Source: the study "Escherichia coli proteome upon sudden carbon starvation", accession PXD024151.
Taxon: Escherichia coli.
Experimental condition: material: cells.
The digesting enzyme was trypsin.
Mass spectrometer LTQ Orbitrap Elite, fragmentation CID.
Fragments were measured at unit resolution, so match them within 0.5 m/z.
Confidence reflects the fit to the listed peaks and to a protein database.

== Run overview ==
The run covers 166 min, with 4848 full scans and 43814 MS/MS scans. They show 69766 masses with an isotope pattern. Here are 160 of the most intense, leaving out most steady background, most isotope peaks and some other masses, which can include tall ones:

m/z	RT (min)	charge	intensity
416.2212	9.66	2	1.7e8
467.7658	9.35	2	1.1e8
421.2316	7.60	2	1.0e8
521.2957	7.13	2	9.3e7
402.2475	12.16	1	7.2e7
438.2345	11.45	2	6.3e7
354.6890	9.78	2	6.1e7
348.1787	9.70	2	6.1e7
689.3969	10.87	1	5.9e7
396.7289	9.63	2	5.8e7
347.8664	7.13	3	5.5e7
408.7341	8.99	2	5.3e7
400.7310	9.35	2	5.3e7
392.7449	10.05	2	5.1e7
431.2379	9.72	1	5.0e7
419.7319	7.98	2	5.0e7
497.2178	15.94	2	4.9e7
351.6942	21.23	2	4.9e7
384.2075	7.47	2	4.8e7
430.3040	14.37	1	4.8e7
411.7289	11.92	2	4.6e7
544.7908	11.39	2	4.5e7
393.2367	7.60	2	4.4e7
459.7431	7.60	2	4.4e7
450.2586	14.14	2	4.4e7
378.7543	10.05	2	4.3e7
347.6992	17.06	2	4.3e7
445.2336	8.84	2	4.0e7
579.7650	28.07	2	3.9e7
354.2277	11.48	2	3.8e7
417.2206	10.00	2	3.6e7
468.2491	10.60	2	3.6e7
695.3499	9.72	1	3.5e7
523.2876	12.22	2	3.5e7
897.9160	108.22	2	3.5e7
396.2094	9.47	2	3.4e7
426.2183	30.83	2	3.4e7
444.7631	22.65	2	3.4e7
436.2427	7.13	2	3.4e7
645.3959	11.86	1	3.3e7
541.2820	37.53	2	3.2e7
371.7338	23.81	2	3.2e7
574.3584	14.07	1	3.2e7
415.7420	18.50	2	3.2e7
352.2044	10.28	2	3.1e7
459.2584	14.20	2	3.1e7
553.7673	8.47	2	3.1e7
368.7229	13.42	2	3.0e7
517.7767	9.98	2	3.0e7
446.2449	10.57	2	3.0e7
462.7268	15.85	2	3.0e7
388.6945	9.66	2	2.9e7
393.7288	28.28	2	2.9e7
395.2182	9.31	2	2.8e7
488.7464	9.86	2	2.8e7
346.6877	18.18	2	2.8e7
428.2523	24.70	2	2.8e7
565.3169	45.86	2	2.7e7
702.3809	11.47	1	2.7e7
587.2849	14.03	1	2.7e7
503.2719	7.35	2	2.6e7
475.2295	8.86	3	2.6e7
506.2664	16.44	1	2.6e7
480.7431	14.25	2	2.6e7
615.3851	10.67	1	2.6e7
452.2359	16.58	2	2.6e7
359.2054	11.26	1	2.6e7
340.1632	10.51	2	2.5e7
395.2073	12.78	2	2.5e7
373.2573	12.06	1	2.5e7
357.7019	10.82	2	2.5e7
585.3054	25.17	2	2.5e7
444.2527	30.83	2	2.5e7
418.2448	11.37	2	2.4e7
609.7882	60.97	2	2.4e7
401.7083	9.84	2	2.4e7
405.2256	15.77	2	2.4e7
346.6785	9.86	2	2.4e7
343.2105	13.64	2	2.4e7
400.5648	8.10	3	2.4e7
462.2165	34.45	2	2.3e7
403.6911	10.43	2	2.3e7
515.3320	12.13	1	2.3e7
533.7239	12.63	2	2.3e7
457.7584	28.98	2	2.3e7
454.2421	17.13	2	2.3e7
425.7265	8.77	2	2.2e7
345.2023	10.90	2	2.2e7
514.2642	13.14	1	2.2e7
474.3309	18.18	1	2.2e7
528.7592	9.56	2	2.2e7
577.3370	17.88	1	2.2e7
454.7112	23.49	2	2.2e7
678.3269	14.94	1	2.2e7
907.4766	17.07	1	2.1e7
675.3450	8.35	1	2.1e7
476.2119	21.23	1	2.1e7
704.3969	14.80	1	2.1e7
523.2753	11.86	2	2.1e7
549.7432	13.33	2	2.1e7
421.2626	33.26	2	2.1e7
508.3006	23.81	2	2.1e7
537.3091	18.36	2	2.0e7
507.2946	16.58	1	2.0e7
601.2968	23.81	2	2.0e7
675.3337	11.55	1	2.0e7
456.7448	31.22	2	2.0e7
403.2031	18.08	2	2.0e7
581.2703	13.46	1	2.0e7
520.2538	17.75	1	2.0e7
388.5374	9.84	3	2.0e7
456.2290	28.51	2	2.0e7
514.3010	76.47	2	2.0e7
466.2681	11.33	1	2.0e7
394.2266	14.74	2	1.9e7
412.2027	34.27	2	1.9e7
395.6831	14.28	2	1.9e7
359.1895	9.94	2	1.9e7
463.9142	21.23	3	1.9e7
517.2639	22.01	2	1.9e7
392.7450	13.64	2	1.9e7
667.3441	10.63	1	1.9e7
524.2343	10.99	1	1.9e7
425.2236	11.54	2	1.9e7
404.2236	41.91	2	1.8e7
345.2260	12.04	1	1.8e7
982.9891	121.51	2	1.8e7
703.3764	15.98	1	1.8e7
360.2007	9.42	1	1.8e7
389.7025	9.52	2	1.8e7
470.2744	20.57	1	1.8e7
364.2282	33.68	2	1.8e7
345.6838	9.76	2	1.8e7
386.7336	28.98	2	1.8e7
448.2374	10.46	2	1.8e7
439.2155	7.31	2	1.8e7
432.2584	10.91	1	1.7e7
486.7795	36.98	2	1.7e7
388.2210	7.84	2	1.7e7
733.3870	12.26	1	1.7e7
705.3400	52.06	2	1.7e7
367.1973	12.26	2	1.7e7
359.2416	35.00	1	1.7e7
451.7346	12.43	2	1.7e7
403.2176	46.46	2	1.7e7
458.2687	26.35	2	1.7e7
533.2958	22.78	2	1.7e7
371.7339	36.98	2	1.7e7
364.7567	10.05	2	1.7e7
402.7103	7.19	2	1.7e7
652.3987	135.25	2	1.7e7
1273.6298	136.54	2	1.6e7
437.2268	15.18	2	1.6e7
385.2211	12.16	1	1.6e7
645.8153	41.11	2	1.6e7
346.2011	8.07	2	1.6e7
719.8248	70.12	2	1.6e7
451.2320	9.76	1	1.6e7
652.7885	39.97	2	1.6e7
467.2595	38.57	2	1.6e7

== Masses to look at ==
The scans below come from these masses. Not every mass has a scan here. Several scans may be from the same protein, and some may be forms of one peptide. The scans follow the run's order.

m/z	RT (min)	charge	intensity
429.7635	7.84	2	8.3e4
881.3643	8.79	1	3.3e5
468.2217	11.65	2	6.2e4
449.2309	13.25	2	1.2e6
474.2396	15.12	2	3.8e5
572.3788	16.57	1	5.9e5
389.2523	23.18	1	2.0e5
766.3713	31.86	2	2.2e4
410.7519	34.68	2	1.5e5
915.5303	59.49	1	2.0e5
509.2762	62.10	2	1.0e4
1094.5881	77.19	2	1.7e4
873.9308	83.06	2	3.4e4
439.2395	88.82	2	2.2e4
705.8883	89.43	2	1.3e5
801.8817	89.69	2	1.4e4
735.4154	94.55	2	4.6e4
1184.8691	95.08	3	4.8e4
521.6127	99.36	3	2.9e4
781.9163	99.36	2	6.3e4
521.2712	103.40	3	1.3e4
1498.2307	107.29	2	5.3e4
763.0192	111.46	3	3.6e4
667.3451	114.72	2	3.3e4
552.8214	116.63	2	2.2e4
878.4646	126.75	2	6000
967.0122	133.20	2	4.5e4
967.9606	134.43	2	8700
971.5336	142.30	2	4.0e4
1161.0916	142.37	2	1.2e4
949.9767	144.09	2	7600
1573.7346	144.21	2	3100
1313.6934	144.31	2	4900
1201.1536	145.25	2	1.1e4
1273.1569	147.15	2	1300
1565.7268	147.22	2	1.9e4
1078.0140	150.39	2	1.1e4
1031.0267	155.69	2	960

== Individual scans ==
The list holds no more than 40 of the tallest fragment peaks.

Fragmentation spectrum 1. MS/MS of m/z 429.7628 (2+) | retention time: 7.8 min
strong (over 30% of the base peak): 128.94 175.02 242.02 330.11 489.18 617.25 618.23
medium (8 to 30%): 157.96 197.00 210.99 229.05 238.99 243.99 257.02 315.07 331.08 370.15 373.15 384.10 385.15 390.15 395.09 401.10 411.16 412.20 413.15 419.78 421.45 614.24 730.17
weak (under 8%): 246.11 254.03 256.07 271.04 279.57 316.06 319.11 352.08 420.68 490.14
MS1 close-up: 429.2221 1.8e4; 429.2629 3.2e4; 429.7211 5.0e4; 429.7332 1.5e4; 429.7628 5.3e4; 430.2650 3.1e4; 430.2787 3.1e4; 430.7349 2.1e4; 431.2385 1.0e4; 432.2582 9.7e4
Fragment ions: 175.02 -> y1+; 319.11 -> y3+; 390.15 -> y4+; 489.18 -> y5+; 617.25 -> y6+; 242.02 -> b2+; 370.15 -> b3+; 157.96 -> y1-NH3+; 352.08 -> b3-H2O+; 373.15 -> y7++ or y4-NH3+; 490.14 -> y5+ iso1; 618.23 -> y6+ iso1
Call: IKQVASGR
Probability: 99%
Source protein: Glutamate synthase [NADPH] large chain (gltB, P09831)

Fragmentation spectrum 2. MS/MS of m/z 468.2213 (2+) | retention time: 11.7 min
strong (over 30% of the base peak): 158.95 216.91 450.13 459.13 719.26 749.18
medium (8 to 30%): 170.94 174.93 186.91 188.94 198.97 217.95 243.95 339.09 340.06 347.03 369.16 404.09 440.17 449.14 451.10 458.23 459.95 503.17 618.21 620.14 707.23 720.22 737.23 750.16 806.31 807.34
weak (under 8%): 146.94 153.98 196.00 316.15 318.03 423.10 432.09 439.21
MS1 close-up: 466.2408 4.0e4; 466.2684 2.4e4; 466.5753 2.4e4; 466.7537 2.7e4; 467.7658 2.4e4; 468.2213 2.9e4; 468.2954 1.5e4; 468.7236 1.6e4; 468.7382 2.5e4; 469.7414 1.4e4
Fragment ions: 146.94 -> y1+; 347.03 -> y3+; 503.17 -> y5+; 618.21 -> y6+; 719.26 -> y7+; 216.91 -> b2+; 318.03 -> b3+; 198.97 -> b2-H2O+; 188.94 -> a2+; 459.13 -> parent-H2O++; 720.22 -> y7+ iso1
Call: SETDGVEAK
Probability: 99%
Source protein: Protein YciE (yciE, P21363)

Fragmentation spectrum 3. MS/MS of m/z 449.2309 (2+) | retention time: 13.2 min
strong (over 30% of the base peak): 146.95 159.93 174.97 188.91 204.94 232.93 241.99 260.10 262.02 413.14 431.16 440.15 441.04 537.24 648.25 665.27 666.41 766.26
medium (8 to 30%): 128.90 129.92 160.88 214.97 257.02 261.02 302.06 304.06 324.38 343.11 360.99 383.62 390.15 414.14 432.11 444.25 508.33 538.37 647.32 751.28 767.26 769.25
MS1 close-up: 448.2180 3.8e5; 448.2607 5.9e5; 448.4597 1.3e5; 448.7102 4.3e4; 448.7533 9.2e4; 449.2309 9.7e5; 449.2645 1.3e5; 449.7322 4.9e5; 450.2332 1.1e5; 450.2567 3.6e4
Fragment ions: 146.95 -> y1+; 262.02 -> y2+; 390.15 -> y3+; 537.24 -> y4+; 665.27 -> y5+; 766.26 -> y6+; 383.62 -> y6++; 232.93 -> b2+; 360.99 -> b3+; 751.28 -> b6+; 128.90 -> y1-H2O+; 129.92 -> y1-NH3+; 647.32 -> y5-H2O+; 214.97 -> b2-H2O+; 343.11 -> b3-H2O+; 204.94 -> a2+; 440.15 -> parent-H2O++; 538.37 -> y4+ iso1; 666.41 -> y5+ iso1; 767.26 -> y6+ iso1
Call: MTQFKDK
Probability: 99%
Source protein: Tryptophan--tRNA ligase (trpS, P00954)

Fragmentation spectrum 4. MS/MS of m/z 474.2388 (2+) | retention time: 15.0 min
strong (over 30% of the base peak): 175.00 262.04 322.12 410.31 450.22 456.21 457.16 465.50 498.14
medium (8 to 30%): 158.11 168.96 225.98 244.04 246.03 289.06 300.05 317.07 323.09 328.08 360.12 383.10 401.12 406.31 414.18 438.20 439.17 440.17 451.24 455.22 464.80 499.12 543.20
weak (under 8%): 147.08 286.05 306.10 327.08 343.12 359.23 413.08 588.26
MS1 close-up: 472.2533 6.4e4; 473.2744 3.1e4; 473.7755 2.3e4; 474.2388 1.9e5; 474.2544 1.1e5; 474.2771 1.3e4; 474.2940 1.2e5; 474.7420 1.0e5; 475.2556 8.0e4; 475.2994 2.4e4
Fragment ions: no ion series assigned
Call: none found

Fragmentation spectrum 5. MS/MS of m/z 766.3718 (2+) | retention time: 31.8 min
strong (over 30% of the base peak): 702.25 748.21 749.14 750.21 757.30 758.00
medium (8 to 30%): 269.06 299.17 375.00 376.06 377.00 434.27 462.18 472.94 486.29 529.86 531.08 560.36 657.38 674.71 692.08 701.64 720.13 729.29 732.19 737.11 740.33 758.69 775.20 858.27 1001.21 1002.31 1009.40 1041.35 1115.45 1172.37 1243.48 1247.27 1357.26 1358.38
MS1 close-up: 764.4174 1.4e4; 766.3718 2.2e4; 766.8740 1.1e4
Fragment ions: 472.94 -> y4+; 560.36 -> y5+; 775.20 -> y7+; 1001.21 -> y9+; 1115.45 -> y10+; 702.25 -> y12++; 531.08 -> b4+; 858.27 -> b7+; 1172.37 -> b10+; 1243.48 -> b11+; 1357.26 -> b12+; 269.06 -> b2-NH3+; 1041.35 -> b9-H2O+; 757.30 -> parent-H2O++; 1358.38 -> b12+ iso1
Call: ERMNPETNSIANR
Probability: 99%
Source protein: NADH-quinone oxidoreductase subunit A (nuoA, P0AFC5)

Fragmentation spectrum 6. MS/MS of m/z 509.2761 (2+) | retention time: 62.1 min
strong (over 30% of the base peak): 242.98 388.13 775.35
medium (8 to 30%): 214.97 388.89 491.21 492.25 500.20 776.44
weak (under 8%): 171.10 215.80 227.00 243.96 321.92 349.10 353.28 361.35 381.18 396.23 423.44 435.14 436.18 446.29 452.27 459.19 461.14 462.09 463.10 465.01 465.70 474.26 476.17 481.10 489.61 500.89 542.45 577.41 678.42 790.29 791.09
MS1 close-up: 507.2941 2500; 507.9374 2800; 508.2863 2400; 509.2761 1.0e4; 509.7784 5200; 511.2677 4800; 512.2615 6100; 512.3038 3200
Fragment ions: 476.17 -> y4+; 678.42 -> y6+; 775.35 -> y7+; 388.13 -> y7++; 242.98 -> b2+; 459.19 -> y4-NH3+; 214.97 -> a2+; 500.20 -> parent-H2O++; 776.44 -> y7+ iso1
Call: LEPTTGMLR
Probability: 99%
Source protein: DNA-binding transcriptional repressor YiaJ (yiaJ, P37671)

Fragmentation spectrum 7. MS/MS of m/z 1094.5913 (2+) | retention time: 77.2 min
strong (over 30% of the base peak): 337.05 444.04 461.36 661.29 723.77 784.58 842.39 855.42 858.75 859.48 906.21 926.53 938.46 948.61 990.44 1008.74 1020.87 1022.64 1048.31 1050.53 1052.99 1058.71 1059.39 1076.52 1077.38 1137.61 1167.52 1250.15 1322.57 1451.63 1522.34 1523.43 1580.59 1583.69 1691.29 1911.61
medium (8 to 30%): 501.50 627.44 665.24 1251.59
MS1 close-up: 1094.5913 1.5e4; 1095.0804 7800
Fragment ions: no ion series assigned
Call: unknown

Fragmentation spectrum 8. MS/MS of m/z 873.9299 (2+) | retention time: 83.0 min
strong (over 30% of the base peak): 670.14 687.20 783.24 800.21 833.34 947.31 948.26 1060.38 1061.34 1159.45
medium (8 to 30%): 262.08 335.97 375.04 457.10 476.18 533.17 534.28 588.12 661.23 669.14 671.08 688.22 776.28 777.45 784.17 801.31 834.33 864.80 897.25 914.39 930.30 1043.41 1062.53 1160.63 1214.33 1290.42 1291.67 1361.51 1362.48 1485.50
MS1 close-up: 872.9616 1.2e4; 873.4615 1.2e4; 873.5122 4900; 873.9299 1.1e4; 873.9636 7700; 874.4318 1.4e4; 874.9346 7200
Fragment ions: 262.08 -> y2+; 375.04 -> y3+; 476.18 -> y4+; 533.17 -> y5+; 661.23 -> y6+; 776.28 -> y7+; 833.34 -> y8+; 947.31 -> y9+; 1060.38 -> y10+; 1159.45 -> y11+; 1290.42 -> y12+; 1361.51 -> y13+; 457.10 -> b5+; 588.12 -> b6+; 687.20 -> b7+; 800.21 -> b8+; 914.39 -> b9+; 1214.33 -> b12+; 1485.50 -> b15+; 930.30 -> y9-NH3+; 1043.41 -> y10-NH3+; 669.14 -> b7-H2O+; 670.14 -> b7-NH3+; 783.24 -> b8-NH3+; 897.25 -> b9-NH3+; 864.80 -> parent-H2O++; 534.28 -> y5+ iso1; 671.08 -> b7-NH3+ iso1; 688.22 -> b7+ iso1; 777.45 -> y7+ iso1; 784.17 -> b8-NH3+ iso1; 801.31 -> b8+ iso1; 834.33 -> y8+ iso1; 948.26 -> y9+ iso1; 1061.34 -> y10+ iso1; 1160.63 -> y11+ iso1; 1362.48 -> y13+ iso1
Call: GDNVAMVINGDQGTISR
Probability: 99%
Source protein: Uncharacterized protein YfeY (yfeY, P76537)

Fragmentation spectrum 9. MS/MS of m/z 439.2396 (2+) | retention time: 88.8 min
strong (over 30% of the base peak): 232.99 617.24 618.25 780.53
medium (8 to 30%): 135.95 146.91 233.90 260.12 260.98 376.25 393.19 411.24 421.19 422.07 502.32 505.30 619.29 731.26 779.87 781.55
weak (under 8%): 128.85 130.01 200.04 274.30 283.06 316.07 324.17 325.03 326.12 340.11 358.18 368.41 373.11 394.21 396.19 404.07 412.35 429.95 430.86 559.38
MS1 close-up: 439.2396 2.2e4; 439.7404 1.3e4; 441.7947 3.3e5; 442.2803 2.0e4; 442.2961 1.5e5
Fragment ions: 146.91 -> y1+; 260.12 -> y2+; 373.11 -> y3+; 502.32 -> y4+; 617.24 -> y5+; 780.53 -> y6+; 260.98 -> b2+; 376.25 -> b3+; 505.30 -> b4+; 731.26 -> b6+; 130.01 -> y1-NH3+; 358.18 -> b3-H2O+; 232.99 -> a2+; 135.95 -> immonium Y; 781.55 -> y6+ iso1
Call: PYDEIIK
Probability: 99%
Source protein: Tol-Pal system protein TolR (tolR, P0ABV8)

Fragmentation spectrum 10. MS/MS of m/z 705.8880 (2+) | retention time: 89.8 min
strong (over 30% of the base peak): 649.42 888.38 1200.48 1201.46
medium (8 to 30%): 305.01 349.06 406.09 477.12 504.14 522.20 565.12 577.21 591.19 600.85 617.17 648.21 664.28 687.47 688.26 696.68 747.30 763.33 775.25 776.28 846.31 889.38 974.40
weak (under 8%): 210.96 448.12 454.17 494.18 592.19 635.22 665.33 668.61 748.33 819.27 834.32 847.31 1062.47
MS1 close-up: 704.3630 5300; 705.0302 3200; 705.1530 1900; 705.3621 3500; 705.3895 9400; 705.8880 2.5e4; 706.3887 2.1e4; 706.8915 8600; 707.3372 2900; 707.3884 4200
Fragment ions: 349.06 -> y3+; 448.12 -> y4+; 577.21 -> y5+; 648.21 -> y6+; 747.30 -> y7+; 846.31 -> y8+; 974.40 -> y9+; 1200.48 -> y11+; 600.85 -> y11++; 649.42 -> y12++; 210.96 -> b2+; 565.12 -> b5+; 664.28 -> b6+; 763.33 -> b7+; 834.32 -> b8+; 1062.47 -> b10+; 696.68 -> parent-H2O++; 665.33 -> b6+ iso1; 748.33 -> y7+ iso1; 847.31 -> y8+ iso1; 1201.46 -> y11+ iso1
Call: LPPEQVVAEVSSR
Probability: 99%
Source protein: Tol-Pal system protein TolR (tolR, P0ABV8)

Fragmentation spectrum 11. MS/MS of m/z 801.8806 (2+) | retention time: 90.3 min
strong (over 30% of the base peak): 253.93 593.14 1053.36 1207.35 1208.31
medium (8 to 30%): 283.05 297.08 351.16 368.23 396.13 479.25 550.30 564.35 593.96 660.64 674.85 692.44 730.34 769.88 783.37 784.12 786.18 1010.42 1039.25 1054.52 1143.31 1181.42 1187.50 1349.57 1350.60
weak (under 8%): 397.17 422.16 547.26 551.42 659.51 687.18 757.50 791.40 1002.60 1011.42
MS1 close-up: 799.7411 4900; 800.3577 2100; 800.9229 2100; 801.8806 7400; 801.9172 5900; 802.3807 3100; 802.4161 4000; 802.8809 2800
Fragment ions: 1039.25 -> y8+; 1207.35 -> y10+; 660.64 -> y11++; 283.05 -> b3+; 396.13 -> b4+; 564.35 -> b6+; 547.26 -> b6-NH3+; 757.50 -> b8-H2O+; 368.23 -> a4+; 397.17 -> b4+ iso1; 1208.31 -> y10+ iso1
Call: GPQLPAPNM(+15.99)LM(+15.99)MDR
Probability: 30%
Alternatives: GPQLPAPNM(+15.99)LMM(+15.99)DR, probability 20%; GPQLPAPNMLM(+15.99)M(+15.99)DR, probability 15%
The doubt is over which residue is modified.
Source protein: 3-hydroxydecanoyl-[acyl-carrier-protein] dehydratase (fabA, P0A6Q4), if the peptide is right

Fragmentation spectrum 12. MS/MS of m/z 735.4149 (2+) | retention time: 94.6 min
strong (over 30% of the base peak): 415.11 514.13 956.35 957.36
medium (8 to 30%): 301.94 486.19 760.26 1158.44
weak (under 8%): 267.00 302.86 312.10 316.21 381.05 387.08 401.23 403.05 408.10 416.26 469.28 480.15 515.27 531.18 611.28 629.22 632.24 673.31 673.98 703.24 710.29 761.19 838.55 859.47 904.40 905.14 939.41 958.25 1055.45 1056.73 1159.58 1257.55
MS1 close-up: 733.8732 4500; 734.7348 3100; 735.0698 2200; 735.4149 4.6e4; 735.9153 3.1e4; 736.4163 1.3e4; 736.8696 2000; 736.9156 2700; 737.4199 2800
Fragment ions: 403.05 -> y3+; 531.18 -> y4+; 632.24 -> y5+; 703.24 -> y6+; 760.26 -> y7+; 956.35 -> y9+; 1055.45 -> y10+; 1158.44 -> y11+; 1257.55 -> y12+; 312.10 -> b3+; 415.11 -> b4+; 514.13 -> b5+; 611.28 -> b6+; 710.29 -> b7+; 838.55 -> b9+; 387.08 -> a4+; 486.19 -> a5+; 416.26 -> b4+ iso1; 515.27 -> b5+ iso1; 761.19 -> y7+ iso1; 957.36 -> y9+ iso1; 1159.58 -> y11+ iso1
Call: VLVCVPVGATQVER
Probability: 99%
Source protein: Cell shape-determining protein MreB (mreB, P0A9X4)

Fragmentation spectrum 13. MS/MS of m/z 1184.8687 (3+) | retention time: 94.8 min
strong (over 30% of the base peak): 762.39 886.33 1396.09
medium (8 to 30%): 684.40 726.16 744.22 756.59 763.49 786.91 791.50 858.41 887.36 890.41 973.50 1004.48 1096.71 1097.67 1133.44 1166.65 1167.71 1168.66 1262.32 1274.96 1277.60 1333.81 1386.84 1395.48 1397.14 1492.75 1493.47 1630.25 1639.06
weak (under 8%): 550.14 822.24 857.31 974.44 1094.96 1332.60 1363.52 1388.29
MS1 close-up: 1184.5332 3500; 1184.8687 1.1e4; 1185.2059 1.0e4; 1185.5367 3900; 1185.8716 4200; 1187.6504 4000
Fragment ions: 550.14 -> y5+; 762.39 -> y7+; 890.41 -> y8+; 1004.48 -> y9+; 1133.44 -> y10+; 1363.52 -> y12+; 1333.81 -> y23++; 684.40 -> b6+; 886.33 -> b8+; 1096.71 -> b10+; 1094.96 -> b19++; 1274.96 -> b22++; 1396.09 -> b24++; 1386.84 -> b24-H2O++; 1492.75 -> y13+ or b26-H2O++; 763.49 -> y7+ iso1; 887.36 -> b8+ iso1
Call: LIRDGEAMPIENHLQLNDETEENQPDSGEEE isolated at M+1
Probability: 55%
Alternatives: LIRDGEAMPIENHLQLN(+0.98)DETEENQPDSGEEE, probability 15%; LIRDGEAMPIEN(+0.98)HLQLNDETEENQPDSGEEE, probability 10%
Source protein: Chromosome partition protein MukE (mukE, P22524)

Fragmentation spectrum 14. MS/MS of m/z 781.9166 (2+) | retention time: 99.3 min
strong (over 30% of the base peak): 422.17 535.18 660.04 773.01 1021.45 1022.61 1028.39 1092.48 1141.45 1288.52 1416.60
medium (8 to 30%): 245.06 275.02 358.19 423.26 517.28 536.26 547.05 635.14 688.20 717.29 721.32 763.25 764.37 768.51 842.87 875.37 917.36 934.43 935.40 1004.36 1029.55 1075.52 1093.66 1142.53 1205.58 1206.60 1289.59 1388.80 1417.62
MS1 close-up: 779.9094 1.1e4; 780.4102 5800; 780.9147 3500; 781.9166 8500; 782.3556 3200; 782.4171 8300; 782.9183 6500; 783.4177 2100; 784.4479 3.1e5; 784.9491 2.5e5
Fragment ions: 275.02 -> y3+; 422.17 -> y4+; 535.18 -> y5+; 721.32 -> y7+; 934.43 -> y9+; 1021.45 -> y10+; 1092.48 -> y11+; 1205.58 -> y12+; 660.04 -> y13++; 717.29 -> y14++; 245.06 -> b2+; 358.19 -> b3+; 1028.39 -> b10+; 1141.45 -> b11+; 1288.52 -> b12+; 1416.60 -> b14+; 517.28 -> y5-H2O+; 917.36 -> y9-NH3+; 1004.36 -> y10-NH3+; 1075.52 -> y11-NH3+; 773.01 -> parent-H2O++; 423.26 -> y4+ iso1; 536.26 -> y5+ iso1; 935.40 -> y9+ iso1; 1022.61 -> y10+ iso1; 1029.55 -> b10+ iso1; 1093.66 -> y11+ iso1; 1142.53 -> b11+ iso1; 1206.60 -> y12+ iso1; 1289.59 -> b12+ iso1; 1417.62 -> b14+ iso1
Call: EDLLASGRGELFGAK
Probability: 99%
Source protein: 3-hydroxydecanoyl-[acyl-carrier-protein] dehydratase (fabA, P0A6Q4)

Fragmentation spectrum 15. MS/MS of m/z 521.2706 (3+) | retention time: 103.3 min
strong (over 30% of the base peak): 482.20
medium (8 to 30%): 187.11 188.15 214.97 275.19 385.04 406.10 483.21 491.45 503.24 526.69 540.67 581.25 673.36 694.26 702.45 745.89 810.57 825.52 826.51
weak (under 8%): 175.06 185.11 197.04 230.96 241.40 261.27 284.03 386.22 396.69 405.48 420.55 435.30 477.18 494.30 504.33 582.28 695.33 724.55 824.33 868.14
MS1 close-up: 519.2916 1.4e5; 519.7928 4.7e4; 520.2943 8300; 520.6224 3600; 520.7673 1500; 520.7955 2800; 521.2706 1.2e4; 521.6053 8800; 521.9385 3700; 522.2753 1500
Fragment ions: 175.06 -> y1+; 540.67 -> y9++; 724.55 -> y12++; 482.20 -> b4+; 406.10 -> b7++; 694.26 -> b12++
Call: NPNRDITIYWGGR
Probability: 80%
Source protein: NAD(P)H-flavin reductase (fre, P0AEN3), if the peptide is right

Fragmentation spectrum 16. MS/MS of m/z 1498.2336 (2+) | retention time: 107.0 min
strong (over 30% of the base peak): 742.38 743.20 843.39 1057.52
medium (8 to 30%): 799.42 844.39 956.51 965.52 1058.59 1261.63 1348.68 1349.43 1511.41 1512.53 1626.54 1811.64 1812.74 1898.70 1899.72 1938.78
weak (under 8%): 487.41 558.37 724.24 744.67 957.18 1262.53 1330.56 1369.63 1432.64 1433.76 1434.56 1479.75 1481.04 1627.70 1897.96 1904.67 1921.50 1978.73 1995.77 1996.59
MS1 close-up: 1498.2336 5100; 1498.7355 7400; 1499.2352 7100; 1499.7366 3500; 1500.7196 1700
Fragment ions: 487.41 -> y4+; 558.37 -> y5+; 742.38 -> y7+; 843.39 -> y8+; 956.51 -> y9+; 1057.52 -> y10+; 1261.63 -> y12+; 1348.68 -> y13+; 1626.54 -> y15+; 1811.64 -> y17+; 1898.70 -> y18+; 1369.63 -> b14+; 1938.78 -> b19+; 724.24 -> y7-H2O+; 1330.56 -> y13-H2O+; 1995.77 -> y19-H2O+; 965.52 -> b10-NH3+; 743.20 -> y7+ iso1; 844.39 -> y8+ iso1; 1058.59 -> y10+ iso1; 1262.53 -> y12+ iso1; 1627.70 -> y15+ iso1; 1812.74 -> y17+ iso1; 1899.72 -> y18+ iso1; 1996.59 -> y19-H2O+ iso1
Call: ALTAVQNNAVDSGQDYSGFTLTPSAQSPR
Probability: 90%
Source protein: Glutarate 2-hydroxylase (glaH, P76621)

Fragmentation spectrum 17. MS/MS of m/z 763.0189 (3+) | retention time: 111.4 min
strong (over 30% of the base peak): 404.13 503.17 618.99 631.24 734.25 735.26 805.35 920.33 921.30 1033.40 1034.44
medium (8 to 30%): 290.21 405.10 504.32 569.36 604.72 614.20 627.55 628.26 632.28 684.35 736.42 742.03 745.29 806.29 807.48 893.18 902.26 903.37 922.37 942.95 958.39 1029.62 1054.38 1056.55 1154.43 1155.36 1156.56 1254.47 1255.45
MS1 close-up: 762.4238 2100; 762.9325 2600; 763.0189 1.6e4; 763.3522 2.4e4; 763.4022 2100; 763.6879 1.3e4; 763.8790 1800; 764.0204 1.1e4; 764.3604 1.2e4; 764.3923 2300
Fragment ions: 290.21 -> y2+; 404.13 -> y3+; 503.17 -> y4+; 631.24 -> y5+; 734.25 -> y6+; 805.35 -> y7+; 920.33 -> y8+; 1033.40 -> y9+; 1054.38 -> b9+; 1155.36 -> b10+; 1254.47 -> b11+; 628.26 -> b11++; 684.35 -> b12++; 742.03 -> b13++; 893.18 -> b16++; 614.20 -> y5-NH3+; 902.26 -> y8-H2O+; 569.36 -> b10-H2O++; 618.99 -> b11-H2O++; 405.10 -> y3+ iso1; 504.32 -> y4+ iso1; 632.28 -> y5+ iso1; 735.26 -> y6+ iso1; 806.29 -> y7+ iso1; 921.30 -> y8+ iso1; 1034.44 -> y9+ iso1
Call: TEFDKDNGFTVLDACQVNDR
Probability: 99%
Source protein: Agmatinase (speB, P60652)

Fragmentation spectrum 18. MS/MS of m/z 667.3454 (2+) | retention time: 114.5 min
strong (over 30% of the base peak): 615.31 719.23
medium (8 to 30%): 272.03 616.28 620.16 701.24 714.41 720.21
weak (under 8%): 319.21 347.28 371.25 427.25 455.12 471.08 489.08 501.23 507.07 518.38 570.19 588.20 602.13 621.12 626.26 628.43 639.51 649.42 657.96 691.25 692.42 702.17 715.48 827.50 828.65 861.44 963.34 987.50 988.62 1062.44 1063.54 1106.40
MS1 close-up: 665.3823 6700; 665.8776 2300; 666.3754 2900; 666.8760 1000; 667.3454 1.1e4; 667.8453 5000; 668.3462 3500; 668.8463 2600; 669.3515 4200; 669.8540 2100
Fragment ions: 272.03 -> y2+; 371.25 -> y3+; 518.38 -> y4+; 615.31 -> y5+; 714.41 -> y6+; 827.50 -> y7+; 987.50 -> y8+; 347.28 -> b4+; 507.07 -> b5+; 620.16 -> b6+; 719.23 -> b7+; 1062.44 -> b10+; 501.23 -> y4-NH3+; 489.08 -> b5-H2O+; 602.13 -> b6-H2O+; 701.24 -> b7-H2O+; 691.25 -> a7+; 616.28 -> y5+ iso1; 621.12 -> b6+ iso1; 702.17 -> b7-H2O+ iso1; 715.48 -> y6+ iso1; 720.21 -> b7+ iso1; 828.65 -> y7+ iso1; 988.62 -> y8+ iso1; 1063.54 -> b10+ iso1
Call: MSGAC(+57.02)LVPFVPR
Probability: 99%
Source protein: Lipid A biosynthesis lauroyltransferase (lpxL, P0ACV1)

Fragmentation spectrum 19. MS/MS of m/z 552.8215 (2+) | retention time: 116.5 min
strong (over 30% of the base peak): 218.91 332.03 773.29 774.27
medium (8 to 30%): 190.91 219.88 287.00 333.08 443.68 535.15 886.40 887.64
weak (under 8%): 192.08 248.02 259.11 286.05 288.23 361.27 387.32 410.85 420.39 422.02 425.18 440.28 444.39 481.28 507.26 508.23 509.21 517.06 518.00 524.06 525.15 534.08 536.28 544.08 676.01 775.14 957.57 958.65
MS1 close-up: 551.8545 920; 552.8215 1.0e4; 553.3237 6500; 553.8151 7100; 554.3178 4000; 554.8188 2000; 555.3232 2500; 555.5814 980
Fragment ions: 248.02 -> y2+; 361.27 -> y3+; 773.29 -> y7+; 387.32 -> y7++; 886.40 -> y8+; 443.68 -> y8++; 218.91 -> b2+; 332.03 -> b3+; 190.91 -> a2+; 774.27 -> y7+ iso1
Call: FALPDSILTK
Probability: 99%
Source protein: Probable iron export ATP-binding protein FetA (fetA, P77279)

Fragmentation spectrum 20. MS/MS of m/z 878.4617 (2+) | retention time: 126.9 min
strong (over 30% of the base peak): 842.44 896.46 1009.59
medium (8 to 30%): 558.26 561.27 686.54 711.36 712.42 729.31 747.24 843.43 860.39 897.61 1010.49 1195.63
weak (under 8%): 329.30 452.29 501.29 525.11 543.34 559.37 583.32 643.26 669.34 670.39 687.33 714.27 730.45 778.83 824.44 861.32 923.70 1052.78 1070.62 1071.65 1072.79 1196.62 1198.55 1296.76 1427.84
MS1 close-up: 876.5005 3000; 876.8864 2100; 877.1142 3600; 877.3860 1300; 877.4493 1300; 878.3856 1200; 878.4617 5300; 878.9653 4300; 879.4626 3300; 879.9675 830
Fragment ions: 501.29 -> y4+; 558.26 -> y5+; 896.46 -> y8+; 1009.59 -> y9+; 1195.63 -> y10+; 1296.76 -> y11+; 1427.84 -> y12+; 714.27 -> y12++; 329.30 -> b3+; 561.27 -> b5+; 747.24 -> b6+; 860.39 -> b7+; 1070.62 -> b9+; 1198.55 -> b10+; 669.34 -> y6-NH3+; 543.34 -> b5-H2O+; 729.31 -> b6-H2O+; 842.44 -> b7-H2O+; 559.37 -> y5+ iso1; 861.32 -> b7+ iso1; 897.61 -> y8+ iso1; 1010.49 -> y9+ iso1; 1196.62 -> y10+ iso1
Call: SIQMTWLPIQGPEQK
Probability: 99%
Source protein: Uncharacterized protein YiiQ (yiiQ, P32160)

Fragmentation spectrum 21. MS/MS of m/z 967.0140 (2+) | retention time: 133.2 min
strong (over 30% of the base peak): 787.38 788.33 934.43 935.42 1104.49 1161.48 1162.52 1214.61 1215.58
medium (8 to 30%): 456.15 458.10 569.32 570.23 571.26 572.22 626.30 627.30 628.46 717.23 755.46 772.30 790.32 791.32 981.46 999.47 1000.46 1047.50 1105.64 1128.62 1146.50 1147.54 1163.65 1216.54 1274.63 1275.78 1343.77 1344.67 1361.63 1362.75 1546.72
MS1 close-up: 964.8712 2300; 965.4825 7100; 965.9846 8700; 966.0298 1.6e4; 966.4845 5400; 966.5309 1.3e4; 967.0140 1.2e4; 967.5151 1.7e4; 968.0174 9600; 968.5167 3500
Fragment ions: 787.38 -> y7+; 934.43 -> y8+; 1047.50 -> y9+; 1104.49 -> y10+; 1161.48 -> y11+; 1274.63 -> y12+; 1361.63 -> y13+; 1546.72 -> y15+; 572.22 -> b6+; 772.30 -> b8+; 999.47 -> b11+; 1146.50 -> b12+; 981.46 -> b11-H2O+; 1215.58 -> a13+; 788.33 -> y7+ iso1; 935.42 -> y8+ iso1; 1000.46 -> b11+ iso1; 1105.64 -> y10+ iso1; 1147.54 -> b12+ iso1; 1162.52 -> y11+ iso1; 1275.78 -> y12+ iso1; 1362.75 -> y13+ iso1
Call: MAALGQSIGGIFPSDEIVK
Probability: 90%
Source protein: Protein YciE (yciE, P21363)

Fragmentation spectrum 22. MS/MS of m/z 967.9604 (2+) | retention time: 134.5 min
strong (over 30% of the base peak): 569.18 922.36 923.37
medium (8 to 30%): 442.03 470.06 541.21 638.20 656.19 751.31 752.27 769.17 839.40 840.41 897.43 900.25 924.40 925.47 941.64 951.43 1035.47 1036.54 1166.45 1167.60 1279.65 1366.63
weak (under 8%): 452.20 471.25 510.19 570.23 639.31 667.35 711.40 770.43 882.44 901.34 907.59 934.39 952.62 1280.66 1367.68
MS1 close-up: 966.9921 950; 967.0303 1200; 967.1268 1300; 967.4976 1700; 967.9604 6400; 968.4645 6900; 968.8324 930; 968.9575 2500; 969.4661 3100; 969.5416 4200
Fragment ions: 510.19 -> y4+; 711.40 -> y6+; 922.36 -> y8+; 1035.47 -> y9+; 1166.45 -> y10+; 1279.65 -> y11+; 1366.63 -> y12+; 470.06 -> b4+; 569.18 -> b5+; 656.19 -> b6+; 769.17 -> b7+; 900.25 -> b8+; 452.20 -> b4-H2O+; 638.20 -> b6-H2O+; 751.31 -> b7-H2O+; 882.44 -> b8-H2O+; 442.03 -> a4+; 541.21 -> a5+; 471.25 -> b4+ iso1; 570.23 -> b5+ iso1; 901.34 -> b8+ iso1; 923.37 -> y8+ iso1; 1036.54 -> y9+ iso1; 1167.60 -> y10+ iso1; 1280.66 -> y11+ iso1; 1367.68 -> y12+ iso1
Call: (-17.03)-QGDWVSIMIPNSNPEHK
Probability: 99%
Source protein: Lipoprotein-releasing system transmembrane protein LolE (lolE, P75958)

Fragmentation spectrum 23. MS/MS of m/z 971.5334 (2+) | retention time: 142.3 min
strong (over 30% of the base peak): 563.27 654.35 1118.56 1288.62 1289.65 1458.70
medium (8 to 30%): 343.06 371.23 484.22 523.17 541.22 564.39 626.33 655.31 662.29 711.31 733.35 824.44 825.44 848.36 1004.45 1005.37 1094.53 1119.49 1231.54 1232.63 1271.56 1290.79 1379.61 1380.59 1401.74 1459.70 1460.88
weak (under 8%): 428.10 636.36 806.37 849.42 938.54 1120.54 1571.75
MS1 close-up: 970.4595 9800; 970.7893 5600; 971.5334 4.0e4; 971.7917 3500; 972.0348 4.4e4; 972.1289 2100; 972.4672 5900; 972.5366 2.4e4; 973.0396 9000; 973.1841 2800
Fragment ions: 563.27 -> y5+; 662.29 -> y6+; 733.35 -> y7+; 848.36 -> y8+; 1004.45 -> y10+; 1118.56 -> y11+; 1231.54 -> y12+; 1288.62 -> y13+; 1401.74 -> y14+; 1458.70 -> y15+; 1571.75 -> y16+; 371.23 -> b4+; 484.22 -> b5+; 541.22 -> b6+; 654.35 -> b7+; 711.31 -> b8+; 824.44 -> b9+; 938.54 -> b10+; 1094.53 -> b12+; 1379.61 -> b15+; 1271.56 -> y13-NH3+; 523.17 -> b6-H2O+; 636.36 -> b7-H2O+; 806.37 -> b9-H2O+; 343.06 -> a4+; 626.33 -> a7+; 564.39 -> y5+ iso1; 655.31 -> b7+ iso1; 825.44 -> b9+ iso1; 849.42 -> y8+ iso1; 1005.37 -> y10+ iso1; 1119.49 -> y11+ iso1; 1232.63 -> y12+ iso1; 1289.65 -> y13+ iso1; 1380.59 -> b15+ iso1; 1459.70 -> y15+ iso1
Call: AADIIGIGINGVDAVSELSK
Probability: 99%
Source protein: L-arabinose-binding periplasmic protein (araF, P02924)

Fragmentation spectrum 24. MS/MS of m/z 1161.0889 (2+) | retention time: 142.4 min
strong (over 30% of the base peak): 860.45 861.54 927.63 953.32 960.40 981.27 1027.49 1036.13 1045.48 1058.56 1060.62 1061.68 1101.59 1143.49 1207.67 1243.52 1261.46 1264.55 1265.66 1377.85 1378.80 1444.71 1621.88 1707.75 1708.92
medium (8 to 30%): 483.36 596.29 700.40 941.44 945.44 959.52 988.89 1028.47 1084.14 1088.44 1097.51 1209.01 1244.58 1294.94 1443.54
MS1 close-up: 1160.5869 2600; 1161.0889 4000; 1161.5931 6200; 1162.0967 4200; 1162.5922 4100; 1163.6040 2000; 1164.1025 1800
Fragment ions: 860.45 -> y8+; 959.52 -> y9+; 1060.62 -> y10+; 1207.67 -> y11+; 1264.55 -> y12+; 1377.85 -> y13+; 1707.75 -> y16+; 1261.46 -> b12+; 981.27 -> b18++; 1101.59 -> b21++; 941.44 -> y9-H2O+; 483.36 -> b5-H2O+; 596.29 -> b6-H2O+; 1097.51 -> b11-NH3+; 1243.52 -> b12-H2O+; 1443.54 -> b14-H2O+; 861.54 -> y8+ iso1; 1061.68 -> y10+ iso1; 1265.66 -> y12+ iso1; 1378.80 -> y13+ iso1; 1708.92 -> y16+ iso1
Call: ETAQAISNELGFTVRDDLGAIT
Probability: 90%
Source protein: DNA-binding transcriptional repressor YiaJ (yiaJ, P37671)

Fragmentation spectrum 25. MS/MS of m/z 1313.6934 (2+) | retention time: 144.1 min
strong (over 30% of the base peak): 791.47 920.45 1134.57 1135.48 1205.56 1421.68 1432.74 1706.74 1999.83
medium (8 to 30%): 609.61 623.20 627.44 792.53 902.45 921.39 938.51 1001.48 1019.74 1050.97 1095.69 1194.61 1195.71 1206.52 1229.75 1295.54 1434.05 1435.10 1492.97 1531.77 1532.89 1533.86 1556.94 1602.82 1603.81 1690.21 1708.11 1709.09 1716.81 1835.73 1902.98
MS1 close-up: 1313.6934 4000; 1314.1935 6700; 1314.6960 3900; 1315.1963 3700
Fragment ions: 623.20 -> y5+; 791.47 -> y7+; 920.45 -> y8+; 1134.57 -> y10+; 1205.56 -> y11+; 1432.74 -> y13+; 1531.77 -> y14+; 1602.82 -> y15+; 1716.81 -> y16+; 1902.98 -> y18+; 1999.83 -> y19+; 1050.97 -> y20++; 627.44 -> b6+; 1095.69 -> b11+; 1194.61 -> b12+; 1421.68 -> b14+; 1706.74 -> b17+; 902.45 -> y8-H2O+; 1001.48 -> y9-H2O+; 792.53 -> y7+ iso1; 921.39 -> y8+ iso1; 1135.48 -> y10+ iso1; 1195.71 -> b12+ iso1; 1206.52 -> y11+ iso1; 1532.89 -> y14+ iso1; 1603.81 -> y15+ iso1
Call: DLLAITPGENAVNIADVEPASELFK
Probability: 99%
Source protein: Glutamate synthase [NADPH] large chain (gltB, P09831)

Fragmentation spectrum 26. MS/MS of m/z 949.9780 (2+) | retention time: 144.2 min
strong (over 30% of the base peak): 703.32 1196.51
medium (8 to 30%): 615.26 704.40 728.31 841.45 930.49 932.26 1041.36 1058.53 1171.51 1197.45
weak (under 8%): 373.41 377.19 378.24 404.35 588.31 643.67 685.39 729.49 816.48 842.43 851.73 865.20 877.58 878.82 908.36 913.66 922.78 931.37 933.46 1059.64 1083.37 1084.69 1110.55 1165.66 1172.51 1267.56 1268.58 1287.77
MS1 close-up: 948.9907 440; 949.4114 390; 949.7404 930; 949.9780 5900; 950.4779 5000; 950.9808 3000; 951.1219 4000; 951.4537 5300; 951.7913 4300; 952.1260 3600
Fragment ions: 377.19 -> y3+; 703.32 -> y6+; 816.48 -> y7+; 930.49 -> y8+; 1058.53 -> y9+; 1171.51 -> y10+; 615.26 -> b5+; 728.31 -> b6+; 841.45 -> b7+; 1083.37 -> b9+; 1196.51 -> b10+; 588.31 -> y5-H2O+; 685.39 -> y6-H2O+; 704.40 -> y6+ iso1; 729.49 -> b6+ iso1; 842.43 -> b7+ iso1; 931.37 -> y8+ iso1; 1059.64 -> y9+ iso1; 1172.51 -> y10+ iso1; 1197.45 -> b10+ iso1
Call: (-17.03)-QMADWLIQNIPQTTEK
Probability: 90%
Source protein: Protein YciE (yciE, P21363)

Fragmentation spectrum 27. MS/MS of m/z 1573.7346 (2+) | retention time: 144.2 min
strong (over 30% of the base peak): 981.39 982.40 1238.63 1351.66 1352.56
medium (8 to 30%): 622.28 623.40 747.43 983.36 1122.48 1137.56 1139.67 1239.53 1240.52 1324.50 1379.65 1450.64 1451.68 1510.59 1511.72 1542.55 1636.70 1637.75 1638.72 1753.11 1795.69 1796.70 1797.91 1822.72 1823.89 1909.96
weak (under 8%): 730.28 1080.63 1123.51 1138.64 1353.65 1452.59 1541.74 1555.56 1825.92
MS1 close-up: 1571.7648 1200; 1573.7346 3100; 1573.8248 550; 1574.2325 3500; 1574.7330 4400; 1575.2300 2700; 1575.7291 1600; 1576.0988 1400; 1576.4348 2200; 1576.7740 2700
Fragment ions: 622.28 -> y6+; 981.39 -> y9+; 1080.63 -> y10+; 1137.56 -> y11+; 1238.63 -> y12+; 1351.66 -> y13+; 1450.64 -> y14+; 1636.70 -> y15+; 1822.72 -> y17+; 747.43 -> b6+; 1122.48 -> b9+; 1324.50 -> b11+; 1510.59 -> b13+; 1795.69 -> b15+; 730.28 -> b6-NH3+; 623.40 -> y6+ iso1; 982.40 -> y9+ iso1; 1123.51 -> b9+ iso1; 1138.64 -> y11+ iso1; 1239.53 -> y12+ iso1; 1451.68 -> y14+ iso1; 1511.72 -> b13+ iso1; 1637.75 -> y15+ iso1; 1796.70 -> b15+ iso1; 1823.89 -> y17+ iso1
Call: LPM(+15.99)NFQPYDSDADWVITGVPFDMATSGR
Probability: 90%
Source protein: Agmatinase (speB, P60652)

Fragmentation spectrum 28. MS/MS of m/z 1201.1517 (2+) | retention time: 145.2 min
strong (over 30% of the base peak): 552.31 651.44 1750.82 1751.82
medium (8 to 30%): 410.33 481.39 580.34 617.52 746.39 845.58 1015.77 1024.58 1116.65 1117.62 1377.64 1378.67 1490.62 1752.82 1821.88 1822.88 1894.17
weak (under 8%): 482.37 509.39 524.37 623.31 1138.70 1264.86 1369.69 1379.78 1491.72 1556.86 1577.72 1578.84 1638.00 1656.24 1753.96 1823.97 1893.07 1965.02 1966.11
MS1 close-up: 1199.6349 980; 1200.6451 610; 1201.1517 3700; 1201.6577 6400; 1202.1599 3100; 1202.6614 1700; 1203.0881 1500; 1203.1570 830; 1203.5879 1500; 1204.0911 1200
Fragment ions: 617.52 -> y6+; 746.39 -> y7+; 845.58 -> y8+; 1015.77 -> y10+; 1116.65 -> y11+; 1377.64 -> y13+; 1490.62 -> y14+; 1750.82 -> y16+; 1821.88 -> y17+; 1893.07 -> y18+; 509.39 -> b6+; 580.34 -> b7+; 651.44 -> b8+; 1024.58 -> b11+; 1138.70 -> b12+; 1556.86 -> b16+; 1369.69 -> b14-NH3+; 1638.00 -> b17-H2O+; 410.33 -> a5+; 481.39 -> a6+; 552.31 -> a7+; 1117.62 -> y11+ iso1; 1491.72 -> y14+ iso1; 1751.82 -> y16+ iso1; 1822.88 -> y17+ iso1; 1894.17 -> y18+ iso1
Call: VPGIAAAAPYINFTGLVESGANLR
Probability: 90%
Source protein: Lipoprotein-releasing system transmembrane protein LolE (lolE, P75958)

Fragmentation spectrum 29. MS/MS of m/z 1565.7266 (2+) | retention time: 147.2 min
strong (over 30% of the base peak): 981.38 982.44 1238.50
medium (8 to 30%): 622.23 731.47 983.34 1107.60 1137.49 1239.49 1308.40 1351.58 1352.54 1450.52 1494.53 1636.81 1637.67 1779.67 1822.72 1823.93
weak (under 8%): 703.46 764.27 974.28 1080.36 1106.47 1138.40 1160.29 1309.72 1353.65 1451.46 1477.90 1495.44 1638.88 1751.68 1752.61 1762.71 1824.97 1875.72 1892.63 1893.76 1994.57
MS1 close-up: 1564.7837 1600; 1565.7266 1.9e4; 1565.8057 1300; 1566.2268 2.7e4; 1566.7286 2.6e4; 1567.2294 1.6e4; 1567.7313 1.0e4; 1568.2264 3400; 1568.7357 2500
Compared with scan 27, this peptide measures about 16.02 Da lighter. The peaks in common include scan 27's y9+, y10+, y11+, y12+, y13+, y14+, y15+ and y17+. Moved by the same mass: that scan's b6+ to 731.47, b9+ to 1106.47, b11+ to 1308.40, b13+ to 1494.53, b15+ to 1779.67.
Fragment ions: 622.23 -> y6+; 981.38 -> y9+; 1080.36 -> y10+; 1137.49 -> y11+; 1238.50 -> y12+; 1351.58 -> y13+; 1450.52 -> y14+; 1636.81 -> y15+; 1822.72 -> y17+; 731.47 -> b6+; 1106.47 -> b9+; 1308.40 -> b11+; 1494.53 -> b13+; 1779.67 -> b15+; 1892.63 -> b16+; 974.28 -> b8-NH3+; 1762.71 -> b15-NH3+; 1875.72 -> b16-NH3+; 703.46 -> a6+; 982.44 -> y9+ iso1; 1138.40 -> y11+ iso1; 1239.49 -> y12+ iso1; 1352.54 -> y13+ iso1; 1451.46 -> y14+ iso1; 1495.44 -> b13+ iso1; 1893.76 -> b16+ iso1
Call: LPMNFQPYDSDADWVITGVPFDMATSGR
Probability: 90%
Source protein: Agmatinase (speB, P60652)

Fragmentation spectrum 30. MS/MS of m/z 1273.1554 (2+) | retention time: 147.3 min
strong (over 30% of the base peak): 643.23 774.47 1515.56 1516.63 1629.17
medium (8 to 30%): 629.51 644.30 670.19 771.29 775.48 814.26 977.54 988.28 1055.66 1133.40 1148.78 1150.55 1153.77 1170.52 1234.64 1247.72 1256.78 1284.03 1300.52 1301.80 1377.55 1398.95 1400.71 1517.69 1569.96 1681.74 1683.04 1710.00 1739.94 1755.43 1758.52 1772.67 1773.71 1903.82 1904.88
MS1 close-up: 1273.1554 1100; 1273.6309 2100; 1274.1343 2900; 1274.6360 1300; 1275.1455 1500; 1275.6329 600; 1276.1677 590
Fragment ions: 629.51 -> y6+; 1170.52 -> y11+; 1398.95 -> y13+; 1681.74 -> y16+; 977.54 -> b8+
Call: YAGC(+57.02)PWELGLVETQQALVANGLR
Probability: 60%
Source protein: Glutamate synthase [NADPH] large chain (gltB, P09831), if the peptide is right

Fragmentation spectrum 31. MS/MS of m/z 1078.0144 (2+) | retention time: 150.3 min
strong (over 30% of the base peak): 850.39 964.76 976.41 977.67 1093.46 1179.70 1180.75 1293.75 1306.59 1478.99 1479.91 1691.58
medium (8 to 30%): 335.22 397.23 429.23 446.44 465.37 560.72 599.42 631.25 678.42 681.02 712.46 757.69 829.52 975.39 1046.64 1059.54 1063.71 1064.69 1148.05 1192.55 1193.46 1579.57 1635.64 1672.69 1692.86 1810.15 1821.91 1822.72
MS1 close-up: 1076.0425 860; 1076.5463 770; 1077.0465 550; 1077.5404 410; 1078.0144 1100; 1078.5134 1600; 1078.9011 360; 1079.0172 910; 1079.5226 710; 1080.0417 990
Fragment ions: 335.22 -> y3+; 850.39 -> y8+; 1179.70 -> y11+; 1478.99 -> y13+; 976.41 -> b8+; 1063.71 -> b9+; 1192.55 -> b10+; 1691.58 -> b15+; 631.25 -> y6-NH3+; 1193.46 -> b10+ iso1
Call: DFEEGVWLSELSDAIETSK
Probability: 90%
Source protein: Glutarate 2-hydroxylase (glaH, P76621)

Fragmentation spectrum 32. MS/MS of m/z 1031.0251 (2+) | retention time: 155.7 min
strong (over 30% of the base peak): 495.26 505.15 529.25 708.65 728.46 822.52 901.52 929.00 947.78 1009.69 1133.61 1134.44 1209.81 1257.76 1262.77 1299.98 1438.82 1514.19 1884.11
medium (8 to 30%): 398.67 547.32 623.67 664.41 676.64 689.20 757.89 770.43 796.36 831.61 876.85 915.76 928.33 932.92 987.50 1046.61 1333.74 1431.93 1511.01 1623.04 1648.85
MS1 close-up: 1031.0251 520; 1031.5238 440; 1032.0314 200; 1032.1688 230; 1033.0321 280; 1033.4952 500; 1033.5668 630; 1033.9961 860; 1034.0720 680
Fragment ions: 947.78 -> y8+; 1133.61 -> y9+; 1262.77 -> y10+; 1333.74 -> y11+; 728.46 -> b6+; 1438.82 -> b12+; 1623.04 -> b14+
Call: (-17.03)-QFLEQVAEWPVQALEYK
Probability: 90%
Source protein: Glutarate 2-hydroxylase (glaH, P76621)

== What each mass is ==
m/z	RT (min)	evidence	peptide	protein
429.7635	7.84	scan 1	IKQVASGR	gltB
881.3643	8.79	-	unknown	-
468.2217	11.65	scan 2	SETDGVEAK	yciE
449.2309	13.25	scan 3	MTQFKDK	trpS
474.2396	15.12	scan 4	unknown	-
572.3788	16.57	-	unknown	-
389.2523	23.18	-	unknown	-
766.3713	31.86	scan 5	ERMNPETNSIANR	nuoA
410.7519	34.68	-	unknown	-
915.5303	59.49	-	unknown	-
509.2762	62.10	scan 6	LEPTTGMLR	yiaJ
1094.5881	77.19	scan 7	unknown	-
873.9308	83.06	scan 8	GDNVAMVINGDQGTISR	yfeY
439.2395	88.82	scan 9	PYDEIIK	tolR
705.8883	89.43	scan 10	LPPEQVVAEVSSR	tolR
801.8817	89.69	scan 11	GPQLPAPNM(+15.99)LM(+15.99)MDR (only a guess)	fabA, if the peptide is right
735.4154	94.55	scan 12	VLVCVPVGATQVER	mreB
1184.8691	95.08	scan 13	LIRDGEAMPIENHLQLNDETEENQPDSGEEE isolated at M+1 (modification uncertain)	mukE
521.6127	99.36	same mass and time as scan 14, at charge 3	EDLLASGRGELFGAK	fabA
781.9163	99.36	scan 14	EDLLASGRGELFGAK	fabA
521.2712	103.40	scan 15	NPNRDITIYWGGR (uncertain)	fre, if the peptide is right
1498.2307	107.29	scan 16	ALTAVQNNAVDSGQDYSGFTLTPSAQSPR	glaH
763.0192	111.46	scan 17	TEFDKDNGFTVLDACQVNDR	speB
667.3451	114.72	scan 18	MSGAC(+57.02)LVPFVPR	lpxL
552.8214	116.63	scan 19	FALPDSILTK	fetA
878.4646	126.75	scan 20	SIQMTWLPIQGPEQK	yiiQ
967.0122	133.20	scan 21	MAALGQSIGGIFPSDEIVK	yciE
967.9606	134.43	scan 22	(-17.03)-QGDWVSIMIPNSNPEHK	lolE
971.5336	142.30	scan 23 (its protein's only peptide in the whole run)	AADIIGIGINGVDAVSELSK	araF (rests on one peptide)
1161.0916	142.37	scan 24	ETAQAISNELGFTVRDDLGAIT	yiaJ
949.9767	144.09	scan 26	(-17.03)-QMADWLIQNIPQTTEK	yciE
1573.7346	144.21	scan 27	LPM(+15.99)NFQPYDSDADWVITGVPFDMATSGR	speB
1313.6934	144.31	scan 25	DLLAITPGENAVNIADVEPASELFK	gltB
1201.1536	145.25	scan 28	VPGIAAAAPYINFTGLVESGANLR	lolE
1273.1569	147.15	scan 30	YAGC(+57.02)PWELGLVETQQALVANGLR (uncertain)	gltB, if the peptide is right
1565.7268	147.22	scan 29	LPMNFQPYDSDADWVITGVPFDMATSGR	speB
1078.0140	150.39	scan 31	DFEEGVWLSELSDAIETSK	glaH
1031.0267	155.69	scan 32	(-17.03)-QFLEQVAEWPVQALEYK	glaH

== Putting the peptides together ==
- Scans 1 and 25: 2 peptides of Glutamate synthase [NADPH] large chain (gltB, P09831). These scans cover residues 832-856 and 907-914 of its 1486 residues. Scan 30 may belong here too.
- Scans 2, 21 and 26: 3 peptides of Protein YciE (yciE, P21363). These scans cover residues 77-95, 139-154 and 159-167 of its 168 residues.
- Scans 6 and 24: 2 peptides of DNA-binding transcriptional repressor YiaJ (yiaJ, P37671). These scans cover residues 135-143 and 261-282 of its 282 residues.
- Scans 9 and 10: 2 peptides of Tol-Pal system protein TolR (tolR, P0ABV8). These scans cover residues 86-98 and 116-122 of its 142 residues.
- Scans 16, 31 and 32: 3 peptides of Glutarate 2-hydroxylase (glaH, P76621). These scans cover residues 3-31, 44-60 and 252-270 of its 325 residues.
- Scans 17, 27 and 29: 2 peptides of Agmatinase (speB, P60652). These scans cover residues 22-49 and 188-207 of its 306 residues.
- Scans 22 and 28: 2 peptides of Lipoprotein-releasing system transmembrane protein LolE (lolE, P75958). These scans cover residues 88-111 and 162-178 of its 414 residues.